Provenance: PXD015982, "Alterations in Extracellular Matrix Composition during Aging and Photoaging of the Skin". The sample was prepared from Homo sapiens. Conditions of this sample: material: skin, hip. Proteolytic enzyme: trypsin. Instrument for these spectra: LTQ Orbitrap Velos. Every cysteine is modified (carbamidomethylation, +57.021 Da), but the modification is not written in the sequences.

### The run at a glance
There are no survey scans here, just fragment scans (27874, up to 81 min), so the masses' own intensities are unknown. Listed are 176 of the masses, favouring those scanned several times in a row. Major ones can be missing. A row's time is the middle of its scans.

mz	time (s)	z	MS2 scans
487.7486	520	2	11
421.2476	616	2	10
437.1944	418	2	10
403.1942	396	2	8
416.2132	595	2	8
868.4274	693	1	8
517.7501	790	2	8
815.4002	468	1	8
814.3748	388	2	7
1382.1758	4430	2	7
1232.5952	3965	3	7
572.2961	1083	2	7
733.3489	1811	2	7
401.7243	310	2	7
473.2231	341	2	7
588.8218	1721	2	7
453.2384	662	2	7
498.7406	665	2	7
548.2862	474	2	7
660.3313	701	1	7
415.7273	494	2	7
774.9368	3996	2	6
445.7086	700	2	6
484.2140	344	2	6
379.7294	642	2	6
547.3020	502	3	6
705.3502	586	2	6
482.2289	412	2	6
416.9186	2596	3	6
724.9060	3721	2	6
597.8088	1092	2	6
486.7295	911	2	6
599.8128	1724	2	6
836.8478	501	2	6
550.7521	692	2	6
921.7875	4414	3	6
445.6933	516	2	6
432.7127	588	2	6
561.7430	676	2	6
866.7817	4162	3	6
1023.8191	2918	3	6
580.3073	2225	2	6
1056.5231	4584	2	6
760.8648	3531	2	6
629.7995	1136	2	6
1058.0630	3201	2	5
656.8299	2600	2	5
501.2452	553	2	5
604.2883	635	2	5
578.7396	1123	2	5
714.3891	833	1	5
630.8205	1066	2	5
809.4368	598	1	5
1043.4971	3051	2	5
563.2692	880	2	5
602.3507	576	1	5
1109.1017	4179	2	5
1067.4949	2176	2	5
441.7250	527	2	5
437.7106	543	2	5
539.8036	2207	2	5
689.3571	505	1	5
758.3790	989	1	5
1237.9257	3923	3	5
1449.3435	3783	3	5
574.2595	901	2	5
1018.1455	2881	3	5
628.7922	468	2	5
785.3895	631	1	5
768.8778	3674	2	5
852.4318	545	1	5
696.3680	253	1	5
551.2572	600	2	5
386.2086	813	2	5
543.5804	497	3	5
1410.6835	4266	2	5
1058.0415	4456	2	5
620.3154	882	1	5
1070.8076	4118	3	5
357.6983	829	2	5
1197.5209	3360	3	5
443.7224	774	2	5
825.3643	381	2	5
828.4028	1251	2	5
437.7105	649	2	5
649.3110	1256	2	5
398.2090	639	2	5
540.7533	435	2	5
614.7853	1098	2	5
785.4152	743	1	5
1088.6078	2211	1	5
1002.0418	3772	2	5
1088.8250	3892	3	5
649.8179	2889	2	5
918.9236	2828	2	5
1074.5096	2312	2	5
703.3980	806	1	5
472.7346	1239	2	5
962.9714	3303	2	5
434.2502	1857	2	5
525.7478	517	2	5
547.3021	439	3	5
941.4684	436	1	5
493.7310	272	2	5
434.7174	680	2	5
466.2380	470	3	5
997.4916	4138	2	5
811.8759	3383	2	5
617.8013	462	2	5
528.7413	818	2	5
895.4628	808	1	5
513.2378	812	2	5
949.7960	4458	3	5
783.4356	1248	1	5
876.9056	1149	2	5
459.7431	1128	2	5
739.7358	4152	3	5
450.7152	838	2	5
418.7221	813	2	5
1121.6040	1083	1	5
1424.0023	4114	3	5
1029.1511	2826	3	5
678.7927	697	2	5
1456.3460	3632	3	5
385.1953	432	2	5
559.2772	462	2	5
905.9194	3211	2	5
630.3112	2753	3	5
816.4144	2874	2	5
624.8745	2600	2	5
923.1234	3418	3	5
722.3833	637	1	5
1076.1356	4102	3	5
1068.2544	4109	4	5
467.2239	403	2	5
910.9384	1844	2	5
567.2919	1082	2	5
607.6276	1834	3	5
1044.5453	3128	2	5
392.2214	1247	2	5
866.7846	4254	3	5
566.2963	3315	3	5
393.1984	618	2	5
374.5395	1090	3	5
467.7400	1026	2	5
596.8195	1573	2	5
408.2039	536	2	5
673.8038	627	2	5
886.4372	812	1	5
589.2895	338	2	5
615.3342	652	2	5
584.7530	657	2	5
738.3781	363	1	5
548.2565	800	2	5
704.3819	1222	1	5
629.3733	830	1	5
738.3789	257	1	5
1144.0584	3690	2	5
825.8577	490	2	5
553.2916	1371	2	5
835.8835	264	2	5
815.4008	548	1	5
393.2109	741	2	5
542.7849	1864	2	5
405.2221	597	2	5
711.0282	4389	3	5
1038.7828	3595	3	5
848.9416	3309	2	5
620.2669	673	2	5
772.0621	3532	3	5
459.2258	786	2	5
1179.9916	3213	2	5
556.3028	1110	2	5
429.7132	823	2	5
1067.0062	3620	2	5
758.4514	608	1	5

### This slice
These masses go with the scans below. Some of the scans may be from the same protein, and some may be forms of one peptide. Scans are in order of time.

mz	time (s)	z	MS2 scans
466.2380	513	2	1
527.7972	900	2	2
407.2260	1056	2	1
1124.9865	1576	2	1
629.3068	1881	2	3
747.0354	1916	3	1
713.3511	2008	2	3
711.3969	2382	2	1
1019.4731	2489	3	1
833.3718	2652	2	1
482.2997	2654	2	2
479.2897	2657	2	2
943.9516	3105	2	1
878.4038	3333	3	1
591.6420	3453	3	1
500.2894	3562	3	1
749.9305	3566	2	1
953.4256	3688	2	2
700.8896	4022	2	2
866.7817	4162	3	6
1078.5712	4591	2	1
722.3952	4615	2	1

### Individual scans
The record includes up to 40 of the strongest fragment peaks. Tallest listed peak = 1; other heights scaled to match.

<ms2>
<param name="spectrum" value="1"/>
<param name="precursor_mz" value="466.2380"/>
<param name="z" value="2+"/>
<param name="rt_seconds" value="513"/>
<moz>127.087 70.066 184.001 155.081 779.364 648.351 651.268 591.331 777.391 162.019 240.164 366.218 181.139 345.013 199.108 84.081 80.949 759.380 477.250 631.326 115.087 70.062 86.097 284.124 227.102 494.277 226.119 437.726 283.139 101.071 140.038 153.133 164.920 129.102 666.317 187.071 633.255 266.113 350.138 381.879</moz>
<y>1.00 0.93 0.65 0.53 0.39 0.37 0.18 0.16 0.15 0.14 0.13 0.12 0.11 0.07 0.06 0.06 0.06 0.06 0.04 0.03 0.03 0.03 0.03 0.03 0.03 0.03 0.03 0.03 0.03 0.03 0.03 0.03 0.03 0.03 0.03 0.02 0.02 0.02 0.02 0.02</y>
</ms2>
Putative IDs:
- GPEGPQGQR[+6.0201]	99%
Fragment ions: 70.066 is imm. P, 101.071 is imm. Q, 127.087 is a2, 155.081 is b2, 181.139 is y1, 187.071 is EG internal, 199.108 is PE-CO internal, 226.119 is PQ internal, 227.102 is PE internal, 266.113 is b3-H2O, 283.139 is GPQ internal, 284.124 is b3, 366.218 is y3, 437.726 is y8++, 477.250 is y4-NH3, 494.277 is y4, 591.331 is y5, 631.326 is y6-NH3, 648.351 is y6, 759.380 is y7-H2O, 777.391 is y7

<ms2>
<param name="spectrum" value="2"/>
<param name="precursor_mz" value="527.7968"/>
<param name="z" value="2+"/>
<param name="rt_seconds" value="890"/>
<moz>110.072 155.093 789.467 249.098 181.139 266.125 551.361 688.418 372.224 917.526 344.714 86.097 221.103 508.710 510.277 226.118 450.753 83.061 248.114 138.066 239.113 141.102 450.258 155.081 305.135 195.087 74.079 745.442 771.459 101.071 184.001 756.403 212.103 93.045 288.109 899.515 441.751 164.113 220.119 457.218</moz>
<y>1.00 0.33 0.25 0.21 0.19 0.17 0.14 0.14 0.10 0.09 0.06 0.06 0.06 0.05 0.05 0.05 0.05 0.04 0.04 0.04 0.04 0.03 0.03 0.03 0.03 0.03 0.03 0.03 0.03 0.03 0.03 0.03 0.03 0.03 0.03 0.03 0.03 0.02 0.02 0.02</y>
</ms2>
Putative IDs:
- HQTHGSLLR[+6.0201]	99%
Fragment ions: 86.097 is imm. L/I, 101.071 is imm. Q, 110.072 is imm. H, 164.113 is y1-NH3, 181.139 is y1, 195.087 is HG internal, 221.103 is TH-H2O internal, 239.113 is TH internal, 248.114 is b2-H2O, 249.098 is b2-NH3, 266.125 is b2, 344.714 is y6++, 450.258 is y8-H2O++, 450.753 is y8-NH3++, 551.361 is y5, 688.418 is y6, 771.459 is y7-H2O, 789.467 is y7, 899.515 is y8-H2O, 917.526 is y8

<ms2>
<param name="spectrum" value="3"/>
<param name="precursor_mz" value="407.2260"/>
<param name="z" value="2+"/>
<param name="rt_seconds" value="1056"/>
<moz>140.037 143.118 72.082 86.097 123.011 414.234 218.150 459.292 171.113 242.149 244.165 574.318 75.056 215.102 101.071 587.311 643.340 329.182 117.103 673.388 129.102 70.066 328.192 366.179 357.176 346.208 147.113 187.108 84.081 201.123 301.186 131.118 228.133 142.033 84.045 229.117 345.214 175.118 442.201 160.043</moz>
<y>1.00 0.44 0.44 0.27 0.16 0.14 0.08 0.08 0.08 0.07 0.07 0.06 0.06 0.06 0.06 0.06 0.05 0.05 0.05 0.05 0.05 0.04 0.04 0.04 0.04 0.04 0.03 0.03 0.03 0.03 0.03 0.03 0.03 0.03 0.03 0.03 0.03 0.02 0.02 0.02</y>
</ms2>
Putative IDs:
- GIAGTP[+15.9949]GPK	90%
Fragment ions: 70.066 is imm. P, 84.081 is imm. K-NH3, 86.097 is imm. L/I, 129.102 is y1-H2O, 143.118 is a2, 147.113 is y1, 171.113 is b2, 242.149 is b3, 244.165 is y2, 301.186 is y3, 414.234 is y4, 643.340 is y7

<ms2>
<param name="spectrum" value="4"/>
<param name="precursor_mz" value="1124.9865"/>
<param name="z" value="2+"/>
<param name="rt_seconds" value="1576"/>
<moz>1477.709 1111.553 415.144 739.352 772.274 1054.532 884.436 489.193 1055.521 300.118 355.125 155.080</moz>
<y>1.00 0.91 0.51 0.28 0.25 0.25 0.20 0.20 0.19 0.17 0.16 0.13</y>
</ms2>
Putative IDs:
- GDP[+15.9949]GEDGQPGPDGPP[+15.9949]GPAGTTGQR	35%
Fragment ions: 300.118 is P[+15.9949]GE internal, 739.352 is y16++, 772.274 is b8, 1054.532 is y11, 1111.553 is y12, 1477.709 is y16

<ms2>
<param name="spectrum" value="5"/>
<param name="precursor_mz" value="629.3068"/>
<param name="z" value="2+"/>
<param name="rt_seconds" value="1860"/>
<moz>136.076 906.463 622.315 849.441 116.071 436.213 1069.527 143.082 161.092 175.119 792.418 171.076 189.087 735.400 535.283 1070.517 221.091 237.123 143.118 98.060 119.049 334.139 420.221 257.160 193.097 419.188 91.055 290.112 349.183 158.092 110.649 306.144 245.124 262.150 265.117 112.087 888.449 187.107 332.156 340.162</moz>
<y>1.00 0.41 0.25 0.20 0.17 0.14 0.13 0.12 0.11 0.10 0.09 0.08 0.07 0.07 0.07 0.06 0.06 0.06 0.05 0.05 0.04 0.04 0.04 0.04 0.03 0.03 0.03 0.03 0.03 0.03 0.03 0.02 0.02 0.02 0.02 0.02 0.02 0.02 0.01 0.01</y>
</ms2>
Putative IDs:
- STYGGGLSVSSSR	99%
Fragment ions: 112.087 is imm. R-NH3, 136.076 is imm. Y, 158.092 is y1-NH3, 161.092 is a2, 171.076 is b2-H2O, 175.119 is y1, 187.107 is SV internal, 189.087 is b2, 193.097 is YG-CO internal, 221.091 is YG internal, 237.123 is TY-CO internal, 245.124 is y2-NH3, 262.150 is y2, 265.117 is TY internal, 332.156 is y3-NH3, 334.139 is b3-H2O, 349.183 is y3, 419.188 is y4-NH3, 436.213 is y4, 535.283 is y5, 622.315 is y6, 735.400 is y7, 792.418 is y8, 849.441 is y9, 888.449 is y10-H2O, 906.463 is y10, 1069.527 is y11

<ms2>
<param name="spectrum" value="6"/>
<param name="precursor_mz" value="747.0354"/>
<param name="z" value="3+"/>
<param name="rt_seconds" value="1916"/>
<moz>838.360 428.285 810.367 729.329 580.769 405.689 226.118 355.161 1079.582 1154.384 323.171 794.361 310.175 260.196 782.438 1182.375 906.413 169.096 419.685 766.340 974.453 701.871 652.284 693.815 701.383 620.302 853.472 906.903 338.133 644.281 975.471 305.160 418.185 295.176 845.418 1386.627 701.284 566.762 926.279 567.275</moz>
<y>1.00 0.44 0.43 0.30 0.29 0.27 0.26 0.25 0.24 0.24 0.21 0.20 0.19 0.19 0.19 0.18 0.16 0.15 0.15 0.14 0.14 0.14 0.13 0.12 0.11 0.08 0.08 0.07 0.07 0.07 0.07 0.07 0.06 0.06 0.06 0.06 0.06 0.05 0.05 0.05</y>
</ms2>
Putative IDs:
- TCRPEGHPPQPEAPQEPALK	90%
Fragment ions: 169.096 is AP internal, 226.118 is PQ internal, 260.196 is y2, 323.171 is PPQ internal, 355.161 is QPE internal, 418.185 is b3, 419.685 is b7++, 428.285 is y4, 580.769 is b10++, 620.302 is PPQPEA internal, 644.281 is b5, 693.815 is b12++, 701.383 is y13++, 729.329 is b13++, 782.438 is y7, 810.367 is a7, 838.360 is b7, 853.472 is y8, 906.413 is b16++, 1079.582 is y10, 1386.627 is b12

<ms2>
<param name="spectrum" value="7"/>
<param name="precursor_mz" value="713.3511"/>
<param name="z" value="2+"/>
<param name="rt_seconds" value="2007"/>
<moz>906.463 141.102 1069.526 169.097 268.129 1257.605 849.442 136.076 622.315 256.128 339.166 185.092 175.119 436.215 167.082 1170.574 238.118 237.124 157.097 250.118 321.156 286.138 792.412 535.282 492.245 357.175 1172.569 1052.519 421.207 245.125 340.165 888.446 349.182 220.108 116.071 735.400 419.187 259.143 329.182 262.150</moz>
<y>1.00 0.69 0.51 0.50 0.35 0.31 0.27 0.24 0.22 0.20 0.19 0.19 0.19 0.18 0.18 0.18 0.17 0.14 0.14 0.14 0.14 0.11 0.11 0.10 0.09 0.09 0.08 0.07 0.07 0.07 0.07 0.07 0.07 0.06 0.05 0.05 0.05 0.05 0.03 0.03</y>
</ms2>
Relative to scan 5, the neutral mass is about 168.09 Da heavier. The peaks in common include that scan's y3, y4, y5, y6, y7, y9, y10 and y11. Moved by the same mass: scan 5's b2 to 357.175 (b4 here).
Putative IDs:
- APSTYGGGLSVSSSR	99%
Fragment ions: 136.076 is imm. Y, 141.102 is a2, 157.097 is PS-CO internal, 167.082 is PS-H2O internal, 169.097 is b2, 175.119 is y1, 185.092 is PS internal, 238.118 is b3-H2O, 245.125 is y2-NH3, 256.128 is b3, 262.150 is y2, 268.129 is PST-H2O internal, 286.138 is PST internal, 329.182 is a4, 339.166 is b4-H2O, 349.182 is y3, 357.175 is b4, 419.187 is y4-NH3, 436.215 is y4, 535.282 is y5, 622.315 is y6, 735.400 is y7, 849.442 is y9, 888.446 is y10-H2O, 906.463 is y10, 1069.526 is y11, 1170.574 is y12, 1257.605 is y13

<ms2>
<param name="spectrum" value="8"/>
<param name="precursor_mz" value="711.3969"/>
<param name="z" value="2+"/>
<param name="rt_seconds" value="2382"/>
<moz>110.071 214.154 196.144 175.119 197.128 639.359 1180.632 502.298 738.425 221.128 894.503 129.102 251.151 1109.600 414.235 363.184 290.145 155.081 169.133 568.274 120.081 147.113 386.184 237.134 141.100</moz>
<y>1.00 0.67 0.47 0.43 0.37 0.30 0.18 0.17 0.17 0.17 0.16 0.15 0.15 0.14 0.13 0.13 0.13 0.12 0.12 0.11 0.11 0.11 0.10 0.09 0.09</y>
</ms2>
Putative IDs:
- QIATNGVVHVIDR	99%
Fragment ions: 110.071 is imm. H, 175.119 is y1, 214.154 is a2, 237.134 is VH internal, 290.145 is y2, 414.235 is b4, 502.298 is y4, 568.274 is b6-NH3, 639.359 is y5, 738.425 is y6, 894.503 is y8, 1109.600 is y10, 1180.632 is y11

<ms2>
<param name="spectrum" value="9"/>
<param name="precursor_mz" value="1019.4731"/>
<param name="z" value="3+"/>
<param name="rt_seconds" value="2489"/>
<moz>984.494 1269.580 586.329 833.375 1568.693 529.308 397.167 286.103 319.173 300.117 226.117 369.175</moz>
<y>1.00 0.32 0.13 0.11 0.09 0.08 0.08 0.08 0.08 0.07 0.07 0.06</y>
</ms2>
Putative IDs:
- GPQGLQGQQGGAGPTGPP[+15.9949]GEP[+15.9949]GDP[+15.9949]GPMGPIGSR	35%
Fragment ions: 226.117 is PQ internal, 286.103 is P[+15.9949]GD internal, 300.117 is P[+15.9949]GE internal, 319.173 is y3, 369.175 is TGPP[+15.9949] internal, 397.167 is PP[+15.9949]GE internal, 529.308 is y5, 586.329 is y6, 833.375 is y17++, 984.494 is y10, 1269.580 is y13, 1568.693 is y16

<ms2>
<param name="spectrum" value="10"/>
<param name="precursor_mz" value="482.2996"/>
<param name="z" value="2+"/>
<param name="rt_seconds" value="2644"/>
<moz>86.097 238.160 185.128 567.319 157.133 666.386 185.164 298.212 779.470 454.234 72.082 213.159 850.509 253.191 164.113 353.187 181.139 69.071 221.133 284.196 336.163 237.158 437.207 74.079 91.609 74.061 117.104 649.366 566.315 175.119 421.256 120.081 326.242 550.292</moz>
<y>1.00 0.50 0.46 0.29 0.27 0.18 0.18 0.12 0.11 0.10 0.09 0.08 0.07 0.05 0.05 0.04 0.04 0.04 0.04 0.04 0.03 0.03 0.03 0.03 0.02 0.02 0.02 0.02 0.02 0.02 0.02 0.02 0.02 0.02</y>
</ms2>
Putative IDs:
- IALVITDGR[+6.0201]	99%
Fragment ions: 72.082 is imm. V, 74.061 is imm. T, 86.097 is imm. L/I, 157.133 is a2, 164.113 is y1-NH3, 181.139 is y1, 185.128 is b2, 185.164 is LV-CO internal, 213.159 is LV internal, 221.133 is y2-NH3, 238.160 is y2, 284.196 is ALV internal, 298.212 is b3, 326.242 is LVI internal, 336.163 is y3-NH3, 353.187 is y3, 437.207 is y4-NH3, 454.234 is y4, 550.292 is y5-NH3, 567.319 is y5, 649.366 is y6-NH3, 666.386 is y6, 779.470 is y7, 850.509 is y8

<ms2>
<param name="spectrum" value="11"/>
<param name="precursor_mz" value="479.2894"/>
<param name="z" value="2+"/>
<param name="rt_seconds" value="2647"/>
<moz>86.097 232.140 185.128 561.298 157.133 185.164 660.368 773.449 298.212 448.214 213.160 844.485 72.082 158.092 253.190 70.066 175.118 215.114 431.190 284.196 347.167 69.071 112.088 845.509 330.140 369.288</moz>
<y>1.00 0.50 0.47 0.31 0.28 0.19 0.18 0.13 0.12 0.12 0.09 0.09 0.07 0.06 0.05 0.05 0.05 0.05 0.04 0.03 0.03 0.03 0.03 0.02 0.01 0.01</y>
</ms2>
Relative to scan 10, the neutral mass is about 6.02 Da lighter. Recurring here: scan 10's b2 and b3. Shifted by that mass: that scan's y1 to 175.118, y2 to 232.140, y3 to 347.167, y4 to 448.214, y5 to 561.298.
Putative IDs:
- IALVITDGR	99%
Fragment ions: 72.082 is imm. V, 86.097 is imm. L/I, 112.088 is imm. R-NH3, 157.133 is a2, 158.092 is y1-NH3, 175.118 is y1, 185.128 is b2, 185.164 is LV-CO internal, 213.160 is LV internal, 215.114 is y2-NH3, 232.140 is y2, 284.196 is ALV internal, 298.212 is b3, 330.140 is y3-NH3, 347.167 is y3, 431.190 is y4-NH3, 448.214 is y4, 561.298 is y5, 660.368 is y6, 773.449 is y7, 844.485 is y8

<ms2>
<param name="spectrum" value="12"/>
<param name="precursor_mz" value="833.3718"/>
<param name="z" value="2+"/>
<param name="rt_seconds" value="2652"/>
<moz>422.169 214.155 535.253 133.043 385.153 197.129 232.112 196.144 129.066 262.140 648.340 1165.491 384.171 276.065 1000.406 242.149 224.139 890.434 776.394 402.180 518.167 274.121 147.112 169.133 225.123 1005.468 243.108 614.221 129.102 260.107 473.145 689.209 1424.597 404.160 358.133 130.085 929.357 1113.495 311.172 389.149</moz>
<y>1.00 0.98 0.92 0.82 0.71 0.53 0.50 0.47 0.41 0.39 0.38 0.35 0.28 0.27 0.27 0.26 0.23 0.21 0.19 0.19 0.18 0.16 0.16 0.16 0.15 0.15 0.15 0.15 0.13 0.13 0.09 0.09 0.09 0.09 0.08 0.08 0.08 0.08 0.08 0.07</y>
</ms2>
Putative IDs:
- QICVCDNGAILCDK	99%
Fragment ions: 129.066 is GA internal, 129.102 is y1-H2O, 130.085 is y1-NH3, 133.043 is imm. C(cam), 147.112 is y1, 214.155 is a2, 224.139 is b2-H2O, 225.123 is b2-NH3, 232.112 is CV-CO internal, 242.149 is b2, 243.108 is NGA internal, 260.107 is CV internal, 262.140 is y2, 274.121 is IC internal, 276.065 is CD internal, 358.133 is DNGA internal, 384.171 is b3-H2O, 385.153 is b3-NH3, 389.149 is LCD internal, 402.180 is b3, 404.160 is y3-H2O, 422.169 is y3, 535.253 is y4, 648.340 is y5, 776.394 is y7, 890.434 is y8, 929.357 is b8-H2O, 1000.406 is b9-H2O, 1005.468 is y9, 1165.491 is y10, 1424.597 is y12

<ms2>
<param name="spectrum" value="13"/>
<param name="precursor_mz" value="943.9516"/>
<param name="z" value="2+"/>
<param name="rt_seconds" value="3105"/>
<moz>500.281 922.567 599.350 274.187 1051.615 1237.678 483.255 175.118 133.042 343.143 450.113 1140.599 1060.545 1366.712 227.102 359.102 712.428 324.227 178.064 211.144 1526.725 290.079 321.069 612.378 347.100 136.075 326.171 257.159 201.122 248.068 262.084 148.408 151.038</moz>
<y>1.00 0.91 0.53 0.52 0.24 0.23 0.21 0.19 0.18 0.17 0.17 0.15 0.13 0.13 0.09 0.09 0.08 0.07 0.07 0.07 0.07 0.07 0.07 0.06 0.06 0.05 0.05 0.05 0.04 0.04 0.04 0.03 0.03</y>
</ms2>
Putative IDs:
- LSCCEGEEPLIVPEVR	99%
Fragment ions: 133.042 is imm. C(cam), 175.118 is y1, 201.122 is b2, 211.144 is PL internal, 227.102 is EP internal, 248.068 is SC internal, 257.159 is y2-NH3, 262.084 is CE-CO internal, 274.187 is y2, 290.079 is CE internal, 321.069 is CC internal, 324.227 is PLI internal, 326.171 is VPE internal, 343.143 is b3-H2O, 347.100 is CEG internal, 483.255 is y4-NH3, 500.281 is y4, 599.350 is y5, 712.428 is y6, 922.567 is y8, 1051.615 is y9, 1237.678 is y11, 1366.712 is y12, 1526.725 is y13

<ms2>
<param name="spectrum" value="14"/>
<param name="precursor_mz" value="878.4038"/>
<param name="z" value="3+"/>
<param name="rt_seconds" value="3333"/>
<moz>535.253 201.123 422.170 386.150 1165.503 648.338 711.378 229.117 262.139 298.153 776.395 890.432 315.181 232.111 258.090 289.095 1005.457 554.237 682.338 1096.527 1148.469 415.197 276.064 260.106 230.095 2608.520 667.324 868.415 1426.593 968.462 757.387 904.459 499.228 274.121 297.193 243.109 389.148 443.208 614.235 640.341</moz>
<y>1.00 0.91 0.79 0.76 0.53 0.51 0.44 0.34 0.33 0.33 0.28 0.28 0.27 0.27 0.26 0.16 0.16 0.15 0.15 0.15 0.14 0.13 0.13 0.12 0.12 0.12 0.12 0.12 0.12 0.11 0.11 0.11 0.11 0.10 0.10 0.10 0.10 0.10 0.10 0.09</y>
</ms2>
Against scan 12, this peptide measures about 967.46 Da heavier. Shared peaks include that scan's y2, y3, y4, y5, y7, y8, y9 and y10.
Putative IDs:
- DIWKPAPCQICVCDNGAILCDK	99%
Fragment ions: 201.123 is a2, 229.117 is b2, 230.095 is PC-CO internal, 232.111 is CV-CO internal, 243.109 is NGA internal, 258.090 is PC internal, 260.106 is CV internal, 262.139 is y2, 274.121 is IC internal, 276.064 is CD internal, 289.095 is CQ internal, 297.193 is KPA internal, 315.181 is WK internal, 386.150 is PCQ internal, 389.148 is LCD internal, 415.197 is b3, 422.170 is y3, 499.228 is PCQI internal, 535.253 is y4, 554.237 is PAPCQ internal, 640.341 is b5, 648.338 is y5, 667.324 is PAPCQI internal, 711.378 is b6, 776.395 is y7, 890.432 is y8, 968.462 is b8, 1005.457 is y9, 1096.527 is b9, 1148.469 is y10-NH3, 1165.503 is y10

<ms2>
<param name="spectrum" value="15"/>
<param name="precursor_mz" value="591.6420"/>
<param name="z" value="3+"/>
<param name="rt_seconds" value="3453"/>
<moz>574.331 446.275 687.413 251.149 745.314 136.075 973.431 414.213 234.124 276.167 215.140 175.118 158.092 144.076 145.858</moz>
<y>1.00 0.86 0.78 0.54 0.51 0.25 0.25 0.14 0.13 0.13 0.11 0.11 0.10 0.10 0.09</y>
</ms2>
Putative IDs:
- LHYSDEVEIIQGLTR	99%
Fragment ions: 136.075 is imm. Y, 158.092 is y1-NH3, 175.118 is y1, 215.140 is LT internal, 251.149 is b2, 276.167 is y2, 414.213 is b3, 446.275 is y4, 574.331 is y5, 687.413 is y6, 745.314 is b6, 973.431 is b8

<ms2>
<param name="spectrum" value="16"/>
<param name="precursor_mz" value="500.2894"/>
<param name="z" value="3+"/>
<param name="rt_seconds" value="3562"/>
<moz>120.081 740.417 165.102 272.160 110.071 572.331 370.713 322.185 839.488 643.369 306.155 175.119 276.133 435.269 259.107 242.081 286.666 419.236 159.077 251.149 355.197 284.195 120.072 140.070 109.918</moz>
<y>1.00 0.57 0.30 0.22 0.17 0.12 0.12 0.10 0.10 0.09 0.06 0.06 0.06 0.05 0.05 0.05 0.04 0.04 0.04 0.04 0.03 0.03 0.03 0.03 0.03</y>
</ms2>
Putative IDs:
- FQTGLLVPAHIFR	99%
Fragment ions: 110.071 is imm. H, 120.081 is imm. F, 159.077 is TG internal, 175.119 is y1, 251.149 is HI internal, 259.107 is b2-NH3, 272.160 is TGL internal, 276.133 is b2, 284.195 is GLL internal, 286.666 is y4++, 306.155 is PAH internal, 322.185 is y2, 370.713 is y6++, 419.236 is PAHI internal, 435.269 is y3, 572.331 is y4, 643.369 is y5, 740.417 is y6, 839.488 is y7

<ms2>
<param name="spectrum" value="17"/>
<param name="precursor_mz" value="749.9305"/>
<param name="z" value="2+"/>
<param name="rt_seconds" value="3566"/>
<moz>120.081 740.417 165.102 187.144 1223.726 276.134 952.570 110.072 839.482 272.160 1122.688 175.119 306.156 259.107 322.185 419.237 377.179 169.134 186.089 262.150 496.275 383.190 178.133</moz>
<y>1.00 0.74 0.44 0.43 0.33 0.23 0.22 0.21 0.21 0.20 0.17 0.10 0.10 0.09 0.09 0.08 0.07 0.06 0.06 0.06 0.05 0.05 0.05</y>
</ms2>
Same neutral mass as scan 16, in a different charge state and at about the same time. The peaks in common include that scan's b2, y1, y2, y6 and y7.
Putative IDs:
- FQTGLLVPAHIFR	99%
Fragment ions: 110.072 is imm. H, 120.081 is imm. F, 175.119 is y1, 259.107 is b2-NH3, 272.160 is TGL internal, 276.134 is b2, 306.156 is PAH internal, 322.185 is y2, 377.179 is b3, 419.237 is PAHI internal, 740.417 is y6, 839.482 is y7, 952.570 is y8, 1122.688 is y10, 1223.726 is y11

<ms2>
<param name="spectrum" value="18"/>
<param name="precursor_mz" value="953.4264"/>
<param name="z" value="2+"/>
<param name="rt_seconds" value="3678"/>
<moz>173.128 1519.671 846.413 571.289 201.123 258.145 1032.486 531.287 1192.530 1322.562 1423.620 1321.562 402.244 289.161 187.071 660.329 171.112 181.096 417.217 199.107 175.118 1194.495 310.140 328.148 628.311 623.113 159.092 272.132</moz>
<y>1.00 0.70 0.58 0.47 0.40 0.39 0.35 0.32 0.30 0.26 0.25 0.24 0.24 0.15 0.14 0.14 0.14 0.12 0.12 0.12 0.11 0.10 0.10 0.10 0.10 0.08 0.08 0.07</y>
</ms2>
Putative IDs:
- SLGEPTECWWEEINR	99%
Fragment ions: 159.092 is imm. W, 171.112 is LG internal, 173.128 is a2, 175.118 is y1, 181.096 is PT-H2O internal, 187.071 is GE internal, 199.107 is PT internal, 201.123 is b2, 258.145 is b3, 272.132 is y2-NH3, 289.161 is y2, 310.140 is EPT-H2O internal, 328.148 is EPT internal, 402.244 is y3, 531.287 is y4, 660.329 is y5, 846.413 is y6, 1032.486 is y7, 1321.562 is y9, 1322.562 is y9 isotope, 1519.671 is y11

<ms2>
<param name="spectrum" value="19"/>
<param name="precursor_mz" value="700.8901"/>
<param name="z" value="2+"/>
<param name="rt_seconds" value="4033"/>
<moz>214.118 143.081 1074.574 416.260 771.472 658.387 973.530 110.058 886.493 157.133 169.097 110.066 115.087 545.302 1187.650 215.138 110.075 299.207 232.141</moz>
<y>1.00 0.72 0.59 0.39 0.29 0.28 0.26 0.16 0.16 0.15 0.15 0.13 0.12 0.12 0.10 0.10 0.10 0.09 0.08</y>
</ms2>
Putative IDs:
- AAAITSDILEALGR	99%
Fragment ions: 115.087 is a2, 143.081 is b2, 214.118 is b3, 215.138 is IT internal, 232.141 is y2, 416.260 is y4, 545.302 is y5, 658.387 is y6, 771.472 is y7, 886.493 is y8, 973.530 is y9, 1074.574 is y10, 1187.650 is y11

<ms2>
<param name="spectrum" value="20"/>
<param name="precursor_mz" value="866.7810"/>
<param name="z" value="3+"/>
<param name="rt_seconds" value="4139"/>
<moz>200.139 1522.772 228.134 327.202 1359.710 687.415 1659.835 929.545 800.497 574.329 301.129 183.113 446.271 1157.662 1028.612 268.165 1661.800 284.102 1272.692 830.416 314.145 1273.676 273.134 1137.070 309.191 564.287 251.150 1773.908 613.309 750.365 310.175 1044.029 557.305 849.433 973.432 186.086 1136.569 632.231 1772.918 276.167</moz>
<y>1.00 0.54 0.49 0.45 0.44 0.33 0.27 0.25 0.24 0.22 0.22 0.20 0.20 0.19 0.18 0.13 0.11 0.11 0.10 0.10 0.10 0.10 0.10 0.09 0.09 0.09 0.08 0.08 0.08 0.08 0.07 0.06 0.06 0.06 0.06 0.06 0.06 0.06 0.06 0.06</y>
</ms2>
Relative to scan 15, this peptide measures about 825.42 Da heavier. Recurring here: that scan's y2, y4, y5 and y6.
Putative IDs:
- NLVWNAGALHYSDEVEIIQGLTR	99%
Fragment ions: 186.086 is NA internal, 200.139 is a2, 228.134 is b2, 251.150 is LH internal, 273.134 is WN-CO internal, 276.167 is y2, 301.129 is WN internal, 309.191 is b3-H2O, 310.175 is b3-NH3, 314.145 is NAGA internal, 327.202 is b3, 446.271 is y4, 557.305 is y5-NH3, 574.329 is y5, 687.415 is y6, 800.497 is y7, 830.416 is y14++, 929.545 is y8, 1028.612 is y9, 1136.569 is y20++, 1137.070 is y20++ isotope, 1157.662 is y10, 1272.692 is y11, 1359.710 is y12, 1522.772 is y13, 1659.835 is y14, 1772.918 is y15, 1773.908 is y15 isotope

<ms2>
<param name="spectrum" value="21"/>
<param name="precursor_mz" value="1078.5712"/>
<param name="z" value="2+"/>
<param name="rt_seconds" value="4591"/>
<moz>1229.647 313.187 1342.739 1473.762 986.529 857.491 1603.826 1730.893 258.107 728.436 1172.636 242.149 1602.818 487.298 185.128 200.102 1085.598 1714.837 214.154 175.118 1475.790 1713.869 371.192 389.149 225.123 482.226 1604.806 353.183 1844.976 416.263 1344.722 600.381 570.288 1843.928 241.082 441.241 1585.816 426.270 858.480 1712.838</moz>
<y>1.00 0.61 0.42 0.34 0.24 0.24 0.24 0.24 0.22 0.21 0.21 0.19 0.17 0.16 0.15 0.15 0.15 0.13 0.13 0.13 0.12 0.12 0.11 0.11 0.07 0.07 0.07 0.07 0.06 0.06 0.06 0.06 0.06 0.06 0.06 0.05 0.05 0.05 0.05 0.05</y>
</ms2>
Putative IDs:
- LAQIQEMIGSVEEQLAQLR	99%
Fragment ions: 175.118 is y1, 185.128 is b2, 200.102 is AQ internal, 214.154 is QI-CO internal, 242.149 is QI internal, 258.107 is QE internal, 313.187 is b3, 353.183 is IQE-H2O internal, 371.192 is IQE internal, 389.149 is QEM internal, 416.263 is y3, 426.270 is b4, 487.298 is y4, 600.381 is y5, 728.436 is y6, 857.491 is y7, 986.529 is y8, 1085.598 is y9, 1172.636 is y10, 1229.647 is y11, 1342.739 is y12, 1473.762 is y13, 1585.816 is y14-NH3, 1602.818 is y14, 1603.826 is y14 isotope, 1712.838 is y15-H2O, 1713.869 is y15-NH3, 1730.893 is y15, 1843.928 is y16

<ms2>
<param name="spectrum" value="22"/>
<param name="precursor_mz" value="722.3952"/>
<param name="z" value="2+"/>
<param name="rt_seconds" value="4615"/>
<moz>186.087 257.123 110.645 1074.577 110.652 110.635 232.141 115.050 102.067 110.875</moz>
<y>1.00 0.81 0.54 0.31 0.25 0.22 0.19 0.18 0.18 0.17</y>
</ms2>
Putative IDs:
- [+43.0058]-AAAITSDILEALGR	40%
Fragment ions: 115.050 is b1, 186.087 is b2, 232.141 is y2, 257.123 is b3, 1074.577 is y10

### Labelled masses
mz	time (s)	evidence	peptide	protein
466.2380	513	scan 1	GPEGPQGQR[+6.0201]	COL5A2
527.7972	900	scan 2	HQTHGSLLR[+6.0201]	HSPG2
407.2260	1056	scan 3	GIAGTP[+15.9949]GPK	COL5A2
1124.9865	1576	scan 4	GDP[+15.9949]GEDGQPGPDGPP[+15.9949]GPAGTTGQR (only a guess)	COL5A2, if the peptide is right
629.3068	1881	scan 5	STYGGGLSVSSSR	KRT14 (or a close relative)
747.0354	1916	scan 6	TCRPEGHPPQPEAPQEPALK	FBLN2
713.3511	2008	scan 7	APSTYGGGLSVSSSR	KRT14 (or a close relative)
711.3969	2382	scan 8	QIATNGVVHVIDR	POSTN
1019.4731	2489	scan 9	GPQGLQGQQGGAGPTGPP[+15.9949]GEP[+15.9949]GDP[+15.9949]GPMGPIGSR (only a guess)	COL5A2, if the peptide is right
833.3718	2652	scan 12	QICVCDNGAILCDK	COL5A2
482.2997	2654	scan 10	IALVITDGR[+6.0201]	COL6A1
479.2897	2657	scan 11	IALVITDGR	COL6A1
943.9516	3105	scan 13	LSCCEGEEPLIVPEVR	FBLN2
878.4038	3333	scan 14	DIWKPAPCQICVCDNGAILCDK	COL5A2
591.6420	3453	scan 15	LHYSDEVEIIQGLTR	COL6A1
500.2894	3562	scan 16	FQTGLLVPAHIFR	FBLN2
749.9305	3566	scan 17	FQTGLLVPAHIFR	FBLN2
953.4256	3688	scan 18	SLGEPTECWWEEINR	DPT
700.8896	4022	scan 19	AAAITSDILEALGR	POSTN
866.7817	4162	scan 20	NLVWNAGALHYSDEVEIIQGLTR	COL6A1
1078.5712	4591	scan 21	LAQIQEMIGSVEEQLAQLR	KRT14 (or a close relative)
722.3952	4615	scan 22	[+43.0058]-AAAITSDILEALGR (only a guess)	POSTN, if the peptide is right

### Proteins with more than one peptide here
- Scans 1, 3, 12 and 14: 4 peptides of Collagen alpha-2(V) chain (COL5A2, P05997). These scans cover residues 52-73, 396-404 and 768-776 of its 1499 residues. Scans 4 and 9 may belong here too.
- Scans 5, 7 and 21: 3 peptides of Keratin, type I cytoskeletal 14 (KRT14, P02533). These scans cover residues 42-56 and 370-388 of its 472 residues.
- Scans 6, 13, 16 and 17: 3 peptides of Fibulin-2 (FBLN2, P98095). These scans cover residues 550-565, 643-662 and 1093-1105 of its 1184 residues.
- Scans 8 and 19: 2 peptides of Periostin (POSTN, Q15063). These scans cover residues 216-228 and 252-265 of its 836 residues. Scan 22 may belong here too.
- Scans 10, 11, 15 and 20: 3 peptides of Collagen alpha-1(VI) chain (COL6A1, P12109). These scans cover residues 83-105 and 723-731 of its 1028 residues.